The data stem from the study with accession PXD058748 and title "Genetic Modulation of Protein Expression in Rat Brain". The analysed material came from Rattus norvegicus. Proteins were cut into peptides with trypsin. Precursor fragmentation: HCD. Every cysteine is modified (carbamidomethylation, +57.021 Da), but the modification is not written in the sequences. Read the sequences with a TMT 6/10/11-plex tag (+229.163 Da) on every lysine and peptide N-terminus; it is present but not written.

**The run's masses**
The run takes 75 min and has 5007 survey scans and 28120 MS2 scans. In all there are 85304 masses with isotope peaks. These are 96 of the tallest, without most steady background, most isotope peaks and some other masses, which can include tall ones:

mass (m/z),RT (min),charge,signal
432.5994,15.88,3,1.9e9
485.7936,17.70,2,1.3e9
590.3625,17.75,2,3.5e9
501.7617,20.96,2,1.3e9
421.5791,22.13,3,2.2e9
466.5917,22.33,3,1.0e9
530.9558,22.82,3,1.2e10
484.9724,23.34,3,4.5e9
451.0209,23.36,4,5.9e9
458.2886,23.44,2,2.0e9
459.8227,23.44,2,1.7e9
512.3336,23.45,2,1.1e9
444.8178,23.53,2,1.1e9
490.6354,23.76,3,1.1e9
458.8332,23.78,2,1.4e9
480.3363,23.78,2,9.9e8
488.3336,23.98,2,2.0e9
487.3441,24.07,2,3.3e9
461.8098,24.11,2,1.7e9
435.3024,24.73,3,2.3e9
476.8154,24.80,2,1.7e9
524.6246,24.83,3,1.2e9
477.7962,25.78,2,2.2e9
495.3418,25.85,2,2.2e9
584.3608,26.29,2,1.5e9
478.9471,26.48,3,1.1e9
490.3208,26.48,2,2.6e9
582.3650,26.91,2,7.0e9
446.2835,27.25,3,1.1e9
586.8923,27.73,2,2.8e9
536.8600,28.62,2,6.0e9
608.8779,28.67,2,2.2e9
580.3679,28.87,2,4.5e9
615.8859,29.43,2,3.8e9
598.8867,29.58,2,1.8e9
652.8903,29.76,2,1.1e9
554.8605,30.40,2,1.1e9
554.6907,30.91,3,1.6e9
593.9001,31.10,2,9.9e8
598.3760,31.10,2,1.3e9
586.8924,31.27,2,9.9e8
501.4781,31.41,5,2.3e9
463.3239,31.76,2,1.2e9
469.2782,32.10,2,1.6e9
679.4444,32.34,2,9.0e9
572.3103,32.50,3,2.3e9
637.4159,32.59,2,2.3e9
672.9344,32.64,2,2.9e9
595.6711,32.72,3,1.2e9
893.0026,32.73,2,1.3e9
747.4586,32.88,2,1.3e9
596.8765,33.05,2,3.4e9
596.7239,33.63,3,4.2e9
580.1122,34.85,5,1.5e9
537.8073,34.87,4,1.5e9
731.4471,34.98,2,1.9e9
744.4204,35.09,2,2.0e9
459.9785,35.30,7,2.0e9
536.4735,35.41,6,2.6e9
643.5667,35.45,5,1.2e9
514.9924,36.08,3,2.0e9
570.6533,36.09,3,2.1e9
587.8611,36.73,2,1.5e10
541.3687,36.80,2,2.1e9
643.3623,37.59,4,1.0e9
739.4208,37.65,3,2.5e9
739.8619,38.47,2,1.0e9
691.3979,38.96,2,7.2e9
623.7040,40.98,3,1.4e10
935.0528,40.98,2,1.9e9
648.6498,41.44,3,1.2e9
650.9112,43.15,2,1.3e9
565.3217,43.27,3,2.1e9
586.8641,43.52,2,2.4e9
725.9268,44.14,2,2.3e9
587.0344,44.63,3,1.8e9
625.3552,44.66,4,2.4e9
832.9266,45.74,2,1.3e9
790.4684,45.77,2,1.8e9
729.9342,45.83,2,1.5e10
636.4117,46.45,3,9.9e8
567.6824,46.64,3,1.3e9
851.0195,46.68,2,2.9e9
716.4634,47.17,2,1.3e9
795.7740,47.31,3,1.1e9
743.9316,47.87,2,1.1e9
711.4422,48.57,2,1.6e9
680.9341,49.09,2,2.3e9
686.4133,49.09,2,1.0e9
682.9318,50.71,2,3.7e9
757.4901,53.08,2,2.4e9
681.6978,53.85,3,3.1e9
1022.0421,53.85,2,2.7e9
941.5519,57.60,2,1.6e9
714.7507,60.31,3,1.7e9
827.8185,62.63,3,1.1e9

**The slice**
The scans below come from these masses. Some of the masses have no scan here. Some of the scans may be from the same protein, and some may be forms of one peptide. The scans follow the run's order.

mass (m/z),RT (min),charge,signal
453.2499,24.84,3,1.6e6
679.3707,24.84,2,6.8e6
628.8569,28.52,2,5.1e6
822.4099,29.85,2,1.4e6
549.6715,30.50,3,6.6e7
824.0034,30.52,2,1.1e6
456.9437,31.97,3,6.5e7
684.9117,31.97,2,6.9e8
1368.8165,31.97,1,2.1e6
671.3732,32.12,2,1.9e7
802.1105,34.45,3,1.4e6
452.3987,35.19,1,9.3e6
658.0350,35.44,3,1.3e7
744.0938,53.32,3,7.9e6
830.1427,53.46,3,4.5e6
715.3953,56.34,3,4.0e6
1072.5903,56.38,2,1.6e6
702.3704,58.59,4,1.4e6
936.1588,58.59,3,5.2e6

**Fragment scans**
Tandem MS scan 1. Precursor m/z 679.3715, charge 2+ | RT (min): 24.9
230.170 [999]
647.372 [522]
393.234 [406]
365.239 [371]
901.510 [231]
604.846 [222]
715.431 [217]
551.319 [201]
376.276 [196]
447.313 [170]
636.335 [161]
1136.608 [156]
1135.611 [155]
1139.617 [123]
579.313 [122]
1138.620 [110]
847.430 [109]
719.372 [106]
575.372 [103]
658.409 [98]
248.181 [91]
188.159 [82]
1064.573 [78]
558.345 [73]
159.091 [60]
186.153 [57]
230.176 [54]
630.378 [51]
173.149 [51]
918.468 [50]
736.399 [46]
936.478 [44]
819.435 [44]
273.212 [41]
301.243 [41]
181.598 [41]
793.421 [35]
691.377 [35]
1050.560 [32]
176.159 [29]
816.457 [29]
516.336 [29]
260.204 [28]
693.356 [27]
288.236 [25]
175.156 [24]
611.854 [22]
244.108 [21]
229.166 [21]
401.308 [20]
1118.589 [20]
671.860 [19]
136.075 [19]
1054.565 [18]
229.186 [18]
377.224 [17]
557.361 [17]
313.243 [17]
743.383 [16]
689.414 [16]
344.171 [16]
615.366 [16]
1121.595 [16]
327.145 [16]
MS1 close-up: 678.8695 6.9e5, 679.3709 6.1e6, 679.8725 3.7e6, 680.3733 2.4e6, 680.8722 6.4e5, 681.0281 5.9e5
Peptide candidates:
  YWGM(+15.99)QAK, probability 0.99
Matched peaks:
230.170 [999] whole tag
647.372 [522] prec-CH4SO²⁺
393.234 [406] b1
365.239 [371] a1
901.510 [231] y6-CH4SO
604.846 [222] unassigned
715.431 [217] y5-CH4SO
551.319 [201] a2
376.276 [196] y1
447.313 [170] y2
636.335 [161] b3
1136.608 [156] unassigned
1135.611 [155] unassigned
1139.617 [123] unassigned
579.313 [122] b2
1138.620 [110] unassigned
847.430 [109] b5-CH4SO
719.372 [106] b4-CH4SO
575.372 [103] y3
658.409 [98] y4-CH4SO
248.181 [91] unassigned
188.159 [82] unassigned
1064.573 [78] unassigned
558.345 [73] y3-NH3
159.091 [60] imm. W
186.153 [57] unassigned
230.176 [54] unassigned
630.378 [51] unassigned
173.149 [51] unassigned
918.468 [50] b6-CH4SO
736.399 [46] unassigned
936.478 [44] unassigned
819.435 [44] unassigned
273.212 [41] unassigned
301.243 [41] unassigned
181.598 [41] unassigned
793.421 [35] unassigned
691.377 [35] unassigned
1050.560 [32] unassigned
176.159 [29] unassigned
816.457 [29] unassigned
516.336 [29] unassigned
260.204 [28] unassigned
693.356 [27] unassigned
288.236 [25] unassigned
175.156 [24] unassigned
611.854 [22] unassigned
244.108 [21] unassigned
229.166 [21] unassigned
401.308 [20] unassigned
1118.589 [20] unassigned
671.860 [19] unassigned
136.075 [19] imm. Y
1054.565 [18] unassigned
229.186 [18] unassigned
377.224 [17] unassigned
557.361 [17] y3-H2O
313.243 [17] unassigned
743.383 [16] unassigned
689.414 [16] unassigned
344.171 [16] unassigned
615.366 [16] unassigned
1121.595 [16] unassigned
327.145 [16] unassigned

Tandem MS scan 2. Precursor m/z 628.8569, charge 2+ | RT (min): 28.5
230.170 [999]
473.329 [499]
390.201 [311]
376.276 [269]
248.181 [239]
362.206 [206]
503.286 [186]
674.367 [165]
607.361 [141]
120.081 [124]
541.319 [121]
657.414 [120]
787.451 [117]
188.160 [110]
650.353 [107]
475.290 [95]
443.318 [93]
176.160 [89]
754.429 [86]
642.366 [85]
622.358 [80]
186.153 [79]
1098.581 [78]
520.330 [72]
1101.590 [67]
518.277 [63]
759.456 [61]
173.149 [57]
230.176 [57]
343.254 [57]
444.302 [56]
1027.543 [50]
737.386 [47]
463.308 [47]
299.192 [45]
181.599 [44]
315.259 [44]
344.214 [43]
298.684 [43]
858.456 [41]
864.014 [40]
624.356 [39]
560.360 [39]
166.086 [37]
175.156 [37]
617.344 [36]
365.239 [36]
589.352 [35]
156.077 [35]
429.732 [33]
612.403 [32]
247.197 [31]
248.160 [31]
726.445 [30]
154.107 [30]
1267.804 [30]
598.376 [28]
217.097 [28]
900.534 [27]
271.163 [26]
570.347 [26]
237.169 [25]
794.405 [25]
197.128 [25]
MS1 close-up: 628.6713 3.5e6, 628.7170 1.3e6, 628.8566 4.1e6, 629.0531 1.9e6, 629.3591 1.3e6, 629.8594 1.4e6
Peptide candidates:
  CLFSGSK, probability 0.99
Matched peaks:
230.170 [999] whole tag
473.329 [499] unassigned
390.201 [311] b1
376.276 [269] y1
248.181 [239] unassigned
362.206 [206] a1
503.286 [186] b2
674.367 [165] unassigned
607.361 [141] y4
120.081 [124] imm. F
541.319 [121] unassigned
657.414 [120] unassigned
787.451 [117] unassigned
188.160 [110] unassigned
650.353 [107] b3
475.290 [95] a2
443.318 [93] unassigned
176.160 [89] unassigned
754.429 [86] y5
642.366 [85] unassigned
622.358 [80] a3
186.153 [79] unassigned
1098.581 [78] unassigned
520.330 [72] y3
1101.590 [67] unassigned
518.277 [63] unassigned
759.456 [61] unassigned
173.149 [57] unassigned
230.176 [57] unassigned
343.254 [57] unassigned
444.302 [56] unassigned
1027.543 [50] unassigned
737.386 [47] b4
463.308 [47] y2
299.192 [45] unassigned
181.599 [44] unassigned
315.259 [44] unassigned
344.214 [43] unassigned
298.684 [43] unassigned
858.456 [41] unassigned
864.014 [40] unassigned
624.356 [39] unassigned
560.360 [39] unassigned
166.086 [37] unassigned
175.156 [37] unassigned
617.344 [36] unassigned
365.239 [36] unassigned
589.352 [35] y4-H2O
156.077 [35] unassigned
429.732 [33] unassigned
612.403 [32] unassigned
247.197 [31] unassigned
248.160 [31] unassigned
726.445 [30] unassigned
154.107 [30] unassigned
1267.804 [30] unassigned
598.376 [28] unassigned
217.097 [28] unassigned
900.534 [27] unassigned
271.163 [26] unassigned
570.347 [26] unassigned
237.169 [25] unassigned
794.405 [25] b5
197.128 [25] unassigned
Likely interfering peptide: NSSVGLIQLNRPK (3+), giving 473.329 (y2) | 518.277 (b3) | 617.344 (b4) | 674.367 (b5) | 787.451 (b6) | 900.534 (b7) | 1267.804 (y9)

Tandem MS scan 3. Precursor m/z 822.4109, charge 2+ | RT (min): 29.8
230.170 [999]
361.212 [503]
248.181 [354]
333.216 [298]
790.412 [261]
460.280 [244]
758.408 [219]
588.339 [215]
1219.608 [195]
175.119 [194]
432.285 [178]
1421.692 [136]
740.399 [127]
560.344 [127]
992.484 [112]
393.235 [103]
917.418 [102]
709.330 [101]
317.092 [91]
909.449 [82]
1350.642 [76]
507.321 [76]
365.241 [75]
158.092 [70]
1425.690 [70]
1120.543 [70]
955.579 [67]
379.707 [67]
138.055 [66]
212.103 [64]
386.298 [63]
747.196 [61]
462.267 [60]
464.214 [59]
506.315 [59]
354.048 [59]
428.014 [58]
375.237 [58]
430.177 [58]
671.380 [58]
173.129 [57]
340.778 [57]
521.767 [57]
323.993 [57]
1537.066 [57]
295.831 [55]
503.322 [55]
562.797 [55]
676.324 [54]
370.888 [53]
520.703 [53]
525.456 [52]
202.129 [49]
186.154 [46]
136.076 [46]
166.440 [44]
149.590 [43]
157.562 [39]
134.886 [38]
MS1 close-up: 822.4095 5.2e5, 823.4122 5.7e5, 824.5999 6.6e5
Peptide candidates:
  MVQM(+15.99)SICSSLSR, probability 0.99
Matched peaks:
230.170 [999] whole tag
361.212 [503] b1
248.181 [354] unassigned
333.216 [298] a1
790.412 [261] prec-CH4SO²⁺
460.280 [244] b2
758.408 [219] b5-CH4SO
588.339 [215] b3
1219.608 [195] y11-CH4SO
175.119 [194] y1
432.285 [178] a2
1421.692 [136] unassigned
740.399 [127] unassigned
560.344 [127] a3
992.484 [112] y9-CH4SO
393.235 [103] unassigned
917.418 [102] unassigned
709.330 [101] y6
317.092 [91] unassigned
909.449 [82] y8
1350.642 [76] unassigned
507.321 [76] unassigned
365.241 [75] unassigned
158.092 [70] y1-NH3
1425.690 [70] unassigned
1120.543 [70] y10-CH4SO
955.579 [67] unassigned
379.707 [67] unassigned
138.055 [66] unassigned
212.103 [64] unassigned
386.298 [63] unassigned
747.196 [61] unassigned
462.267 [60] y4
464.214 [59] unassigned
506.315 [59] unassigned
354.048 [59] unassigned
428.014 [58] unassigned
375.237 [58] y3
430.177 [58] unassigned
671.380 [58] b4-CH4SO
173.129 [57] unassigned
340.778 [57] unassigned
521.767 [57] unassigned
323.993 [57] unassigned
1537.066 [57] unassigned
295.831 [55] unassigned
503.322 [55] unassigned
562.797 [55] unassigned
676.324 [54] unassigned
370.888 [53] unassigned
520.703 [53] unassigned
525.456 [52] unassigned
202.129 [49] unassigned
186.154 [46] unassigned
136.076 [46] unassigned
166.440 [44] unassigned
149.590 [43] unassigned
157.562 [39] unassigned
134.886 [38] unassigned

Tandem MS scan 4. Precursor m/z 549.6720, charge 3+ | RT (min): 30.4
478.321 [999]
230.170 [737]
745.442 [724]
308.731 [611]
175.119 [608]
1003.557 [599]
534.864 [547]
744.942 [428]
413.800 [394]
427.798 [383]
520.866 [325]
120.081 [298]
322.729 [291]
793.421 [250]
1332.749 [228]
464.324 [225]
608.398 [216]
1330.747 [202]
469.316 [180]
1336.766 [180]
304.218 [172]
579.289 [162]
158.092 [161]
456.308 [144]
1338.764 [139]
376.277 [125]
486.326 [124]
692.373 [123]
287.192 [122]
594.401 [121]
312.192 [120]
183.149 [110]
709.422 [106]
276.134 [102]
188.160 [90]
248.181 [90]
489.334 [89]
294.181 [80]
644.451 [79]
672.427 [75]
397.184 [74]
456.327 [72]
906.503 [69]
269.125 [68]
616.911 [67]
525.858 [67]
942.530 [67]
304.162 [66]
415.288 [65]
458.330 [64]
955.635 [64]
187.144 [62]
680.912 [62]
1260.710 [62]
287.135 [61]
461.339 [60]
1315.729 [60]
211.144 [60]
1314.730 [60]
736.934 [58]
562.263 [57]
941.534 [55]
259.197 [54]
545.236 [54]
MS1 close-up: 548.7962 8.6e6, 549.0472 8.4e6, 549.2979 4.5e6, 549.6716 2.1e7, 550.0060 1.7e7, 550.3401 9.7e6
Peptide candidates:
  GKPITIFQER, probability 0.99
Matched peaks:
478.321 [999] b5²⁺
230.170 [737] whole tag
745.442 [724] unassigned
308.731 [611] unassigned
175.119 [608] y1
1003.557 [599] y8
534.864 [547] b6²⁺
744.942 [428] unassigned
413.800 [394] unassigned
427.798 [383] b4²⁺
520.866 [325] unassigned
120.081 [298] imm. F
322.729 [291] b2²⁺
793.421 [250] y6
1332.749 [228] unassigned
464.324 [225] unassigned
608.398 [216] b7²⁺
1330.747 [202] unassigned
469.316 [180] b5-H2O²⁺
1336.766 [180] unassigned
304.218 [172] unassigned
579.289 [162] y4
158.092 [161] y1-NH3
456.308 [144] unassigned
1338.764 [139] unassigned
376.277 [125] unassigned
486.326 [124] unassigned
692.373 [123] y5
287.192 [122] b1
594.401 [121] unassigned
312.192 [120] int PIT
183.149 [110] int PI-CO
709.422 [106] unassigned
276.134 [102] int FQ
188.160 [90] unassigned
248.181 [90] unassigned
489.334 [89] unassigned
294.181 [80] int PIT-H2O
644.451 [79] b2
672.427 [75] b8²⁺
397.184 [74] unassigned
456.327 [72] unassigned
906.503 [69] y7
269.125 [68] unassigned
616.911 [67] unassigned
525.858 [67] b6-H2O²⁺
942.530 [67] unassigned
304.162 [66] y2
415.288 [65] unassigned
458.330 [64] unassigned
955.635 [64] b5
187.144 [62] unassigned
680.912 [62] y9²⁺
1260.710 [62] unassigned
287.135 [61] y2-NH3
461.339 [60] unassigned
1315.729 [60] unassigned
211.144 [60] int PI
1314.730 [60] unassigned
736.934 [58] unassigned
562.263 [57] y4-NH3
941.534 [55] unassigned
259.197 [54] a1
545.236 [54] unassigned

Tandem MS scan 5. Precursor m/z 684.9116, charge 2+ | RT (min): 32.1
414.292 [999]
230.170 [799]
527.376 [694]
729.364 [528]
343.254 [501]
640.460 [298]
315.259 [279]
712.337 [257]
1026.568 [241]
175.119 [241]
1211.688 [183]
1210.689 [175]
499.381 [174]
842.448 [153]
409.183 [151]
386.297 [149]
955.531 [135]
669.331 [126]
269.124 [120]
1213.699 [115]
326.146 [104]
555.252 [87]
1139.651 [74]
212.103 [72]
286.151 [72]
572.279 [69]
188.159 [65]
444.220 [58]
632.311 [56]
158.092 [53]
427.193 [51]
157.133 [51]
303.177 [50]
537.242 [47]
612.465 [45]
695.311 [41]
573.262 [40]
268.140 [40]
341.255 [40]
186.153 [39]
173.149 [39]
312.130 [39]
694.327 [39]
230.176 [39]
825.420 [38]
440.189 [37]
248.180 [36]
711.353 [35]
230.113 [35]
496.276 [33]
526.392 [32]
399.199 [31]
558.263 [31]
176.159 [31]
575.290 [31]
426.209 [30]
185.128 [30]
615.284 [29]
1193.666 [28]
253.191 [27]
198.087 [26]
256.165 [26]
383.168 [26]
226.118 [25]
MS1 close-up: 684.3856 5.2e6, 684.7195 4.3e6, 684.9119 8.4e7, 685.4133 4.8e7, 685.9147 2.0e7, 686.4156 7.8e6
Peptide candidates:
  LAIIPGGGGTQR, probability 0.99
Matched peaks:
414.292 [999] b2
230.170 [799] whole tag
527.376 [694] b3
729.364 [528] y8
343.254 [501] b1
640.460 [298] b4
315.259 [279] a1
712.337 [257] y8-NH3
1026.568 [241] y11
175.119 [241] y1
1211.688 [183] unassigned
1210.689 [175] unassigned
499.381 [174] a3
842.448 [153] y9
409.183 [151] unassigned
386.297 [149] a2
955.531 [135] y10
669.331 [126] unassigned
269.124 [120] int PGGG
1213.699 [115] unassigned
326.146 [104] int PGGGG
555.252 [87] unassigned
1139.651 [74] unassigned
212.103 [72] int PGG
286.151 [72] y2-NH3
572.279 [69] unassigned
188.159 [65] unassigned
444.220 [58] y4-NH3
632.311 [56] y7
158.092 [53] y1-NH3
427.193 [51] int PGGGGT
157.133 [51] int AI-CO
303.177 [50] y2
537.242 [47] unassigned
612.465 [45] a4
695.311 [41] unassigned
573.262 [40] unassigned
268.140 [40] unassigned
341.255 [40] unassigned
186.153 [39] unassigned
173.149 [39] unassigned
312.130 [39] unassigned
694.327 [39] unassigned
230.176 [39] unassigned
825.420 [38] y9-NH3
440.189 [37] unassigned
248.180 [36] unassigned
711.353 [35] y8-H2O
230.113 [35] int TQ
496.276 [33] unassigned
526.392 [32] unassigned
399.199 [31] unassigned
558.263 [31] y6-NH3
176.159 [31] unassigned
575.290 [31] y6
426.209 [30] unassigned
185.128 [30] int AI
615.284 [29] y7-NH3
1193.666 [28] unassigned
253.191 [27] unassigned
198.087 [26] unassigned
256.165 [26] unassigned
383.168 [26] unassigned
226.118 [25] unassigned

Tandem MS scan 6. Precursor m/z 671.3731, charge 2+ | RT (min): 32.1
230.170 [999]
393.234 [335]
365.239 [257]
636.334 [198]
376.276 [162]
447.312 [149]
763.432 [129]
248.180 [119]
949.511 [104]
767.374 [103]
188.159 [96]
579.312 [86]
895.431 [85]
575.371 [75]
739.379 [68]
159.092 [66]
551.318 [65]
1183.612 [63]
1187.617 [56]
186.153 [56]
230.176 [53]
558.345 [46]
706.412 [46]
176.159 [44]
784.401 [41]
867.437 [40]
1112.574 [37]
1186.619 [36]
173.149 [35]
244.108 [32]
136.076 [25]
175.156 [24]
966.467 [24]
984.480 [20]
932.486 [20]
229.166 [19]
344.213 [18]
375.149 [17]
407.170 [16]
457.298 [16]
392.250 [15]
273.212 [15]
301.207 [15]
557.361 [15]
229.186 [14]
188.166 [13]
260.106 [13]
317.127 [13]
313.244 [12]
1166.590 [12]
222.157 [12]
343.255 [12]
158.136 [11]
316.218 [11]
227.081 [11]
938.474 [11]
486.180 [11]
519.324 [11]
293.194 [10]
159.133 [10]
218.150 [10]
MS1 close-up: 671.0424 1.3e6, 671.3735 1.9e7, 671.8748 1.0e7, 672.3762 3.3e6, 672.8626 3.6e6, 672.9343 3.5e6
Against scan 1, the neutral mass is about 16.00 Da lighter. Recurring here: scan 1's b1, b2, b3, y1, y2 and y3.
Peptide candidates:
  YWGMQAK, probability 0.99
Matched peaks:
230.170 [999] whole tag
393.234 [335] b1
365.239 [257] a1
636.334 [198] b3
376.276 [162] y1
447.312 [149] y2
763.432 [129] y5
248.180 [119] unassigned
949.511 [104] y6
767.374 [103] b4
188.159 [96] unassigned
579.312 [86] b2
895.431 [85] b5
575.371 [75] y3
739.379 [68] a4
159.092 [66] imm. W
551.318 [65] a2
1183.612 [63] unassigned
1187.617 [56] unassigned
186.153 [56] unassigned
230.176 [53] unassigned
558.345 [46] y3-NH3
706.412 [46] y4
176.159 [44] unassigned
784.401 [41] unassigned
867.437 [40] a5
1112.574 [37] unassigned
1186.619 [36] unassigned
173.149 [35] unassigned
244.108 [32] int WG
136.076 [25] imm. Y
175.156 [24] unassigned
966.467 [24] b6
984.480 [20] unassigned
932.486 [20] y6-NH3
229.166 [19] unassigned
344.213 [18] unassigned
375.149 [17] int WGM
407.170 [16] unassigned
457.298 [16] unassigned
392.250 [15] unassigned
273.212 [15] unassigned
301.207 [15] unassigned
557.361 [15] y3-H2O
229.186 [14] unassigned
188.166 [13] unassigned
260.106 [13] int MQ
317.127 [13] int GMQ
313.244 [12] unassigned
1166.590 [12] unassigned
222.157 [12] unassigned
343.255 [12] unassigned
158.136 [11] unassigned
316.218 [11] unassigned
227.081 [11] unassigned
938.474 [11] a6
486.180 [11] unassigned
519.324 [11] unassigned
293.194 [10] unassigned
159.133 [10] unassigned
218.150 [10] unassigned

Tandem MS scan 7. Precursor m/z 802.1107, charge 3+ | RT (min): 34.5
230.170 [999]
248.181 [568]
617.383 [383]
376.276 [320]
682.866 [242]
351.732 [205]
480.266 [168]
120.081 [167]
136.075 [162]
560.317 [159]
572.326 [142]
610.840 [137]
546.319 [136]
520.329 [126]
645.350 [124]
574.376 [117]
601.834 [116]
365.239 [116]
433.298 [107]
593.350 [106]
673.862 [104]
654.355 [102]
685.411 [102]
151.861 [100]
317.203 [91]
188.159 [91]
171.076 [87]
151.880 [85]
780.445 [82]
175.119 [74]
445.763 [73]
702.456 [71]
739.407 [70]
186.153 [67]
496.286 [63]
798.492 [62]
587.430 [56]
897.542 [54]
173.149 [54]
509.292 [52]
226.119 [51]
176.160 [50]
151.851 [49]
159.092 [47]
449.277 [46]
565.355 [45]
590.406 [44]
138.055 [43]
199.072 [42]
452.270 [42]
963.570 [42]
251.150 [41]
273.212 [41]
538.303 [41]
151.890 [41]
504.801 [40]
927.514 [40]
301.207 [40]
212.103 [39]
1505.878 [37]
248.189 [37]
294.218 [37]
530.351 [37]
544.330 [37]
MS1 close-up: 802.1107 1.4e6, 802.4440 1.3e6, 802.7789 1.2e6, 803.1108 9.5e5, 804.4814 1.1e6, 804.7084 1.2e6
Peptide candidates:
  KDMGTQTSGLFYPSGK, probability 0.99
Matched peaks:
230.170 [999] whole tag
248.181 [568] unassigned
617.383 [383] y4
376.276 [320] y1
682.866 [242] b9²⁺
351.732 [205] b2²⁺
480.266 [168] unassigned
120.081 [167] imm. F
136.075 [162] imm. Y
560.317 [159] b6²⁺
572.326 [142] unassigned
610.840 [137] b7²⁺
546.319 [136] unassigned
520.329 [126] y3
645.350 [124] b8-H2O²⁺
574.376 [117] unassigned
601.834 [116] b7-H2O²⁺
365.239 [116] unassigned
433.298 [107] y2
593.350 [106] unassigned
673.862 [104] b9-H2O²⁺
654.355 [102] b8²⁺
685.411 [102] unassigned
151.861 [100] unassigned
317.203 [91] unassigned
188.159 [91] unassigned
171.076 [87] unassigned
151.880 [85] unassigned
780.445 [82] y5
175.119 [74] unassigned
445.763 [73] b4²⁺
702.456 [71] b2
739.407 [70] b10²⁺
186.153 [67] unassigned
496.286 [63] b5²⁺
798.492 [62] unassigned
587.430 [56] b1
897.542 [54] unassigned
173.149 [54] unassigned
509.292 [52] unassigned
226.119 [51] unassigned
176.160 [50] unassigned
151.851 [49] unassigned
159.092 [47] unassigned
449.277 [46] unassigned
565.355 [45] unassigned
590.406 [44] unassigned
138.055 [43] unassigned
199.072 [42] unassigned
452.270 [42] unassigned
963.570 [42] unassigned
251.150 [41] unassigned
273.212 [41] unassigned
538.303 [41] unassigned
151.890 [41] unassigned
504.801 [40] unassigned
927.514 [40] y6
301.207 [40] unassigned
212.103 [39] unassigned
1505.878 [37] unassigned
248.189 [37] unassigned
294.218 [37] b1²⁺
530.351 [37] unassigned
544.330 [37] unassigned

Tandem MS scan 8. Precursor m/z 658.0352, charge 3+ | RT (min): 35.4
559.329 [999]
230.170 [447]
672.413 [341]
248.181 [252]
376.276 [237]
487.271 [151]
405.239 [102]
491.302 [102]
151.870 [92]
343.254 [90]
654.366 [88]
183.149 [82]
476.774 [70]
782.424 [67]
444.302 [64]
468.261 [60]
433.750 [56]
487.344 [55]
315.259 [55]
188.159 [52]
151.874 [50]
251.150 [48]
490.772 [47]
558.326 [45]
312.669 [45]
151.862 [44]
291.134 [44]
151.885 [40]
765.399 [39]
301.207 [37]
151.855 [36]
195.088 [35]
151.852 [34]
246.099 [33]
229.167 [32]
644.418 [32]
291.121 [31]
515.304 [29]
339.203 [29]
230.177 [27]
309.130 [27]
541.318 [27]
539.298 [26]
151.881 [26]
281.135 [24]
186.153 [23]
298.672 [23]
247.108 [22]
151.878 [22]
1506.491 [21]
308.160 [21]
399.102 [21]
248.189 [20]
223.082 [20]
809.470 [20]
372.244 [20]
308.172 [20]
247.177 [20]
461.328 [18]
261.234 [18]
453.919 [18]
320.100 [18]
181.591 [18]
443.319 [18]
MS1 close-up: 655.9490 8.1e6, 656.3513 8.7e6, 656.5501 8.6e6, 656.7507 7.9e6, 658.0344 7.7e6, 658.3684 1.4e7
Peptide candidates:
  LTDIHGNPLQYDK, probability 0.99
Matched peaks:
559.329 [999] b3
230.170 [447] whole tag
672.413 [341] b4
248.181 [252] unassigned
376.276 [237] y1
487.271 [151] unassigned
405.239 [102] b5²⁺
491.302 [102] y2
151.870 [92] unassigned
343.254 [90] b1
654.366 [88] y3
183.149 [82] unassigned
476.774 [70] unassigned
782.424 [67] y4
444.302 [64] b2
468.261 [60] unassigned
433.750 [56] b6²⁺
487.344 [55] unassigned
315.259 [55] a1
188.159 [52] unassigned
151.874 [50] unassigned
251.150 [48] int IH
490.772 [47] b7²⁺
558.326 [45] unassigned
312.669 [45] unassigned
151.862 [44] unassigned
291.134 [44] unassigned
151.885 [40] unassigned
765.399 [39] y4-NH3
301.207 [37] unassigned
151.855 [36] unassigned
195.088 [35] int HG
151.852 [34] unassigned
246.099 [33] unassigned
229.167 [32] unassigned
644.418 [32] a4
291.121 [31] unassigned
515.304 [29] unassigned
339.203 [29] int PLQ
230.177 [27] unassigned
309.130 [27] int HGN
541.318 [27] b3-H2O
539.298 [26] b8²⁺
151.881 [26] unassigned
281.135 [24] unassigned
186.153 [23] unassigned
298.672 [23] unassigned
247.108 [22] unassigned
151.878 [22] unassigned
1506.491 [21] unassigned
308.160 [21] unassigned
399.102 [21] unassigned
248.189 [20] unassigned
223.082 [20] unassigned
809.470 [20] b5
372.244 [20] unassigned
308.172 [20] int IHG
247.177 [20] unassigned
461.328 [18] unassigned
261.234 [18] unassigned
453.919 [18] unassigned
320.100 [18] unassigned
181.591 [18] unassigned
443.319 [18] unassigned

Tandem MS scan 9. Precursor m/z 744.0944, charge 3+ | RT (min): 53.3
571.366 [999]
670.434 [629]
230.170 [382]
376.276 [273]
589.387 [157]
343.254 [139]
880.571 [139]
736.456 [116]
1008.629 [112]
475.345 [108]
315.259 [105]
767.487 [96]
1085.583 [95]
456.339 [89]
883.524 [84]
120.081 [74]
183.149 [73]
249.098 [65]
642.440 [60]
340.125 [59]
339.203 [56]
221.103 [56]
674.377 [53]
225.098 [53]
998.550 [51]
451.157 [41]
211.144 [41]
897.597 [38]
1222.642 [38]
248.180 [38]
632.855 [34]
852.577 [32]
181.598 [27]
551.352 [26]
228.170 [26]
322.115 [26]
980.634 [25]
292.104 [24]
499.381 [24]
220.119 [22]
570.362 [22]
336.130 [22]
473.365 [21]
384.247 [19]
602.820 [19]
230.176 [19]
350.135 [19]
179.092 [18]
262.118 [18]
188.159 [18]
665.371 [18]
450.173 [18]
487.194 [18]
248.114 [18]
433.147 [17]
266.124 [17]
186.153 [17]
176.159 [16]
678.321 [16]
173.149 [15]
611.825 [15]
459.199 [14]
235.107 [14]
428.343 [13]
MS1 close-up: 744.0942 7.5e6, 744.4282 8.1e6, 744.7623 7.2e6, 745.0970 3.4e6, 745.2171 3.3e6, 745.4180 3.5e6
Peptide candidates:
  ILDVPLQHSDFFNVK, probability 0.99
Matched peaks:
571.366 [999] b3
670.434 [629] b4
230.170 [382] whole tag
376.276 [273] y1
589.387 [157] y3
343.254 [139] b1
880.571 [139] b6
736.456 [116] y4
1008.629 [112] b7
475.345 [108] y2
315.259 [105] a1
767.487 [96] b5
1085.583 [95] y7
456.339 [89] b2
883.524 [84] y5
120.081 [74] imm. F
183.149 [73] int PL-CO
249.098 [65] unassigned
642.440 [60] a4
340.125 [59] int HSD
339.203 [56] int PLQ
221.103 [56] unassigned
674.377 [53] b10²⁺
225.098 [53] int HS
998.550 [51] y6
451.157 [41] unassigned
211.144 [41] int PL
897.597 [38] unassigned
1222.642 [38] y8
248.180 [38] unassigned
632.855 [34] unassigned
852.577 [32] a6
181.598 [27] unassigned
551.352 [26] unassigned
228.170 [26] unassigned
322.115 [26] int HSD-H2O
980.634 [25] a7
292.104 [24] unassigned
499.381 [24] unassigned
220.119 [22] unassigned
570.362 [22] unassigned
336.130 [22] unassigned
473.365 [21] unassigned
384.247 [19] unassigned
602.820 [19] y8-H2O²⁺
230.176 [19] unassigned
350.135 [19] int SDF
179.092 [18] unassigned
262.118 [18] int FN
188.159 [18] unassigned
665.371 [18] b10-H2O²⁺
450.173 [18] unassigned
487.194 [18] int HSDF
248.114 [18] unassigned
433.147 [17] unassigned
266.124 [17] int QH
186.153 [17] unassigned
176.159 [16] unassigned
678.321 [16] int PLQHSD
173.149 [15] unassigned
611.825 [15] y8²⁺
459.199 [14] unassigned
235.107 [14] unassigned
428.343 [13] a2

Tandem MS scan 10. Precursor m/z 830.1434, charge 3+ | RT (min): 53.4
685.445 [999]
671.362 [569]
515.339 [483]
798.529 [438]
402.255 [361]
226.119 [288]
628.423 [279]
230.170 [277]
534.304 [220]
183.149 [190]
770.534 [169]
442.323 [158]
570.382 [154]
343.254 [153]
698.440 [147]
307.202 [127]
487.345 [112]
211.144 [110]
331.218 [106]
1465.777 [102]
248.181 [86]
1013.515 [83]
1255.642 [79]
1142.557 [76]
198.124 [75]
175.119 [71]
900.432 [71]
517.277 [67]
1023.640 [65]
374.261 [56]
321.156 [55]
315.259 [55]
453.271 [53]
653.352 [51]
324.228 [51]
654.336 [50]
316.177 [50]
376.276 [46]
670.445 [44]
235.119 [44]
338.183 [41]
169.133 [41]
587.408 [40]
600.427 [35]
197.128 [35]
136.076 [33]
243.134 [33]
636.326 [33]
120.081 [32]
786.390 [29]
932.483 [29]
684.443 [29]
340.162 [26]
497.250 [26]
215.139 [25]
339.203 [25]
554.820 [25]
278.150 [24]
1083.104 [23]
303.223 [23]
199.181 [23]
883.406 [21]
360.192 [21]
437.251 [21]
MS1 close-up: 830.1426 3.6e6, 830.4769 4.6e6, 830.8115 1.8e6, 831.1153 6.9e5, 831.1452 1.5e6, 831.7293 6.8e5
Peptide candidates:
  TAILGLPQPLLEINDHPVYR, probability 0.99
Matched peaks:
685.445 [999] b5
671.362 [569] y5
515.339 [483] b3
798.529 [438] b6
402.255 [361] b2
226.119 [288] int PQ
628.423 [279] b4
230.170 [277] whole tag
534.304 [220] y4
183.149 [190] int LP-CO
770.534 [169] a6
442.323 [158] unassigned
570.382 [154] unassigned
343.254 [153] unassigned
698.440 [147] unassigned
307.202 [127] unassigned
487.345 [112] a3
211.144 [110] int LP
331.218 [106] b1
1465.777 [102] y12
248.181 [86] unassigned
1013.515 [83] y8
1255.642 [79] y10
1142.557 [76] y9
198.124 [75] int PQ-CO
175.119 [71] y1
900.432 [71] y7
517.277 [67] y4-NH3
1023.640 [65] b8
374.261 [56] a2
321.156 [55] y2-NH3
315.259 [55] unassigned
453.271 [53] int PLLE
653.352 [51] unassigned
324.228 [51] int PLL
654.336 [50] y5-NH3
316.177 [50] unassigned
376.276 [46] unassigned
670.445 [44] unassigned
235.119 [44] int HP
338.183 [41] y2
169.133 [41] int PV-CO
587.408 [40] unassigned
600.427 [35] a4
197.128 [35] int PV
136.076 [33] imm. Y
243.134 [33] int LE
636.326 [33] unassigned
120.081 [32] unassigned
786.390 [29] y6
932.483 [29] unassigned
684.443 [29] unassigned
340.162 [26] unassigned
497.250 [26] int HPVY
215.139 [25] int LE-CO
339.203 [25] int LPQ
554.820 [25] unassigned
278.150 [24] unassigned
1083.104 [23] unassigned
303.223 [23] a1
199.181 [23] unassigned
883.406 [21] y7-NH3
360.192 [21] int PVY
437.251 [21] y3

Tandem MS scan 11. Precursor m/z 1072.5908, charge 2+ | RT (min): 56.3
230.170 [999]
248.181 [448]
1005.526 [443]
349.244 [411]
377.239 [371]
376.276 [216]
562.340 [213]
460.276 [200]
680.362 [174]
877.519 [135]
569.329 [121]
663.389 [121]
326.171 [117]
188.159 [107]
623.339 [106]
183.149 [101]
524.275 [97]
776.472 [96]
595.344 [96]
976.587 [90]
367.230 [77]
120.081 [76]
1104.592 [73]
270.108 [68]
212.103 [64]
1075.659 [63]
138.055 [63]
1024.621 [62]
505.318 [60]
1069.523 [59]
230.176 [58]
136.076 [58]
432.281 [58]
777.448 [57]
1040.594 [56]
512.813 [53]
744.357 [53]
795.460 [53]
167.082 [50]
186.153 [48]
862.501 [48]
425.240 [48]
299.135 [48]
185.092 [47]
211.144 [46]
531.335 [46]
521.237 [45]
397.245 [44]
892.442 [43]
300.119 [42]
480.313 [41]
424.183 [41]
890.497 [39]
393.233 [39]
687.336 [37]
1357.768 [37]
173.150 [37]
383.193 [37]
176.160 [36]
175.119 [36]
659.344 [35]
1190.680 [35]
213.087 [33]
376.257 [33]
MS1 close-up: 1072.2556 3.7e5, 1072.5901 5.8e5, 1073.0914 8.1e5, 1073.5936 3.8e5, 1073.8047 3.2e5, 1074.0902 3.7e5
Peptide candidates:
  FM(+15.99)YGPLDVVTLTGEK, probability 0.99
Matched peaks:
230.170 [999] whole tag
248.181 [448] unassigned
1005.526 [443] b7-CH4SO
349.244 [411] a1
377.239 [371] b1
376.276 [216] y1
562.340 [213] y3
460.276 [200] b2-CH4SO
680.362 [174] b4-CH4SO
877.519 [135] y6
569.329 [121] unassigned
663.389 [121] y4
326.171 [117] int PLD
188.159 [107] unassigned
623.339 [106] b3-CH4SO
183.149 [101] unassigned
524.275 [97] b2
776.472 [96] y5
595.344 [96] unassigned
976.587 [90] y7
367.230 [77] unassigned
120.081 [76] imm. F
1104.592 [73] b8-CH4SO
270.108 [68] unassigned
212.103 [64] unassigned
1075.659 [63] y8
138.055 [63] unassigned
1024.621 [62] unassigned
505.318 [60] y2
1069.523 [59] b7
230.176 [58] unassigned
136.076 [58] imm. Y
432.281 [58] unassigned
777.448 [57] unassigned
1040.594 [56] prec-CH4SO²⁺
512.813 [53] unassigned
744.357 [53] b4
795.460 [53] unassigned
167.082 [50] unassigned
186.153 [48] unassigned
862.501 [48] unassigned
425.240 [48] int PLDV
299.135 [48] unassigned
185.092 [47] unassigned
211.144 [46] unassigned
531.335 [46] unassigned
521.237 [45] unassigned
397.245 [44] unassigned
892.442 [43] unassigned
300.119 [42] unassigned
480.313 [41] unassigned
424.183 [41] unassigned
890.497 [39] b6-CH4SO
393.233 [39] unassigned
687.336 [37] b3
1357.768 [37] unassigned
173.150 [37] unassigned
383.193 [37] int GPLD
176.160 [36] unassigned
175.119 [36] unassigned
659.344 [35] a3
1190.680 [35] y9
213.087 [33] unassigned
376.257 [33] unassigned

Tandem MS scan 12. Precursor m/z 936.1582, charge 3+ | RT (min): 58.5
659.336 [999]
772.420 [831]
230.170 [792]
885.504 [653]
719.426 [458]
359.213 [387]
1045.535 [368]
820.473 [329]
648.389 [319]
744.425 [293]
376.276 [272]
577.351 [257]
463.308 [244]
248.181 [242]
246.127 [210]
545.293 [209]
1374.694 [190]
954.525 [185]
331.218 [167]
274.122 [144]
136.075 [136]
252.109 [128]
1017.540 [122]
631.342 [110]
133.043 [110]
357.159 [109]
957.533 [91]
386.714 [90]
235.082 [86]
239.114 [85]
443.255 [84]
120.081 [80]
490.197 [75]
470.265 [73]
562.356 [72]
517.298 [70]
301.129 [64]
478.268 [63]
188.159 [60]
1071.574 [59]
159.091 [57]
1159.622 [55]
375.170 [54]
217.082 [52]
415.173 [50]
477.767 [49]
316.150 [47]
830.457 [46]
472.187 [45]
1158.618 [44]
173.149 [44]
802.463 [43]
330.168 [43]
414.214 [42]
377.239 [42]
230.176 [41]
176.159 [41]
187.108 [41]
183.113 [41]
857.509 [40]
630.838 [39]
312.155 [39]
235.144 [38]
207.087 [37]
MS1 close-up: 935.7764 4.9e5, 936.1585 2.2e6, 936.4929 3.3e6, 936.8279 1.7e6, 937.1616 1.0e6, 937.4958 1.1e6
Peptide candidates:
  EWNILCITDVVYNHTAANSK, probability 0.99
Matched peaks:
659.336 [999] b3
772.420 [831] b4
230.170 [792] whole tag
885.504 [653] b5
719.426 [458] y5
359.213 [387] b1
1045.535 [368] b6
820.473 [329] y6
648.389 [319] y4
744.425 [293] a4
376.276 [272] y1
577.351 [257] y3
463.308 [244] y2
248.181 [242] unassigned
246.127 [210] int LC-CO
545.293 [209] b2
1374.694 [190] b9
954.525 [185] unassigned
331.218 [167] a1
274.122 [144] int LC
136.075 [136] imm. Y
252.109 [128] int NH
1017.540 [122] a6
631.342 [110] a3
133.043 [110] imm. C(cam)
357.159 [109] int CIT-H2O
957.533 [91] y7
386.714 [90] unassigned
235.082 [86] unassigned
239.114 [85] int HT
443.255 [84] unassigned
120.081 [80] unassigned
490.197 [75] int CITD
470.265 [73] y7-H2O²⁺
562.356 [72] unassigned
517.298 [70] a2
301.129 [64] int WN
478.268 [63] unassigned
188.159 [60] unassigned
1071.574 [59] y8
159.091 [57] imm. W
1159.622 [55] b7 13C
375.170 [54] int CIT
217.082 [52] int TD
415.173 [50] int YNH
477.767 [49] unassigned
316.150 [47] int TDV
830.457 [46] unassigned
472.187 [45] unassigned
1158.618 [44] b7
173.149 [44] unassigned
802.463 [43] y6-H2O
330.168 [43] int ITD
414.214 [42] int WNI
377.239 [42] unassigned
230.176 [41] unassigned
176.159 [41] unassigned
187.108 [41] unassigned
183.113 [41] unassigned
857.509 [40] a5
630.838 [39] unassigned
312.155 [39] int ITD-H2O
235.144 [38] unassigned
207.087 [37] unassigned

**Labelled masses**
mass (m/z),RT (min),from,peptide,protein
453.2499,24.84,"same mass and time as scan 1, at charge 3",YWGM(+15.99)QAK,Pitpnm1
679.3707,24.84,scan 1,YWGM(+15.99)QAK,Pitpnm1
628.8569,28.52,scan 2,CLFSGSK,Vps8
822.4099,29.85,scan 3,MVQM(+15.99)SICSSLSR,Bpnt1
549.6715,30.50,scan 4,GKPITIFQER,Gapdh
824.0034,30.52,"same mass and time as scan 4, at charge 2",GKPITIFQER,Gapdh
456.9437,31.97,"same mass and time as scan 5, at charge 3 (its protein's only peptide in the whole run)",LAIIPGGGGTQR,Auh (rests on one peptide)
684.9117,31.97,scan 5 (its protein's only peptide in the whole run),LAIIPGGGGTQR,Auh (rests on one peptide)
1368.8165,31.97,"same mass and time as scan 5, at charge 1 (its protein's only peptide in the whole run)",LAIIPGGGGTQR,Auh (rests on one peptide)
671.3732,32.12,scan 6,YWGMQAK,Pitpnm1
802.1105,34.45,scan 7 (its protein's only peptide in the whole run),KDMGTQTSGLFYPSGK,Dzank1 (rests on one peptide)
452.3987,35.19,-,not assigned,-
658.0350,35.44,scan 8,LTDIHGNPLQYDK,Bpnt1
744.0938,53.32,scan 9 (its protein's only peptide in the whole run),ILDVPLQHSDFFNVK,Mrps2 (rests on one peptide)
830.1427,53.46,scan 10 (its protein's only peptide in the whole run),TAILGLPQPLLEINDHPVYR,Xpo5 (rests on one peptide)
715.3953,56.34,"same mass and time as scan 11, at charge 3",FM(+15.99)YGPLDVVTLTGEK,Pitpnm1
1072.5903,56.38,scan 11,FM(+15.99)YGPLDVVTLTGEK,Pitpnm1
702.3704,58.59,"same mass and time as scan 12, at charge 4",EWNILCITDVVYNHTAANSK,Agl
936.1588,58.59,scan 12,EWNILCITDVVYNHTAANSK,Agl

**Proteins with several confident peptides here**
- Scans 1, 6 and 11: 2 peptides of Membrane-associated phosphatidylinositol transfer protein 1 (Pitpnm1, Q5U2N3). These scans cover residues 199-205 and 937-951 of its 1242 residues.
- Scans 3 and 8: 2 peptides of 3'(2'),5'-bisphosphate nucleotidase 1 (Bpnt1, Q9Z1N4). These scans cover residues 53-64 and 262-274 of its 308 residues.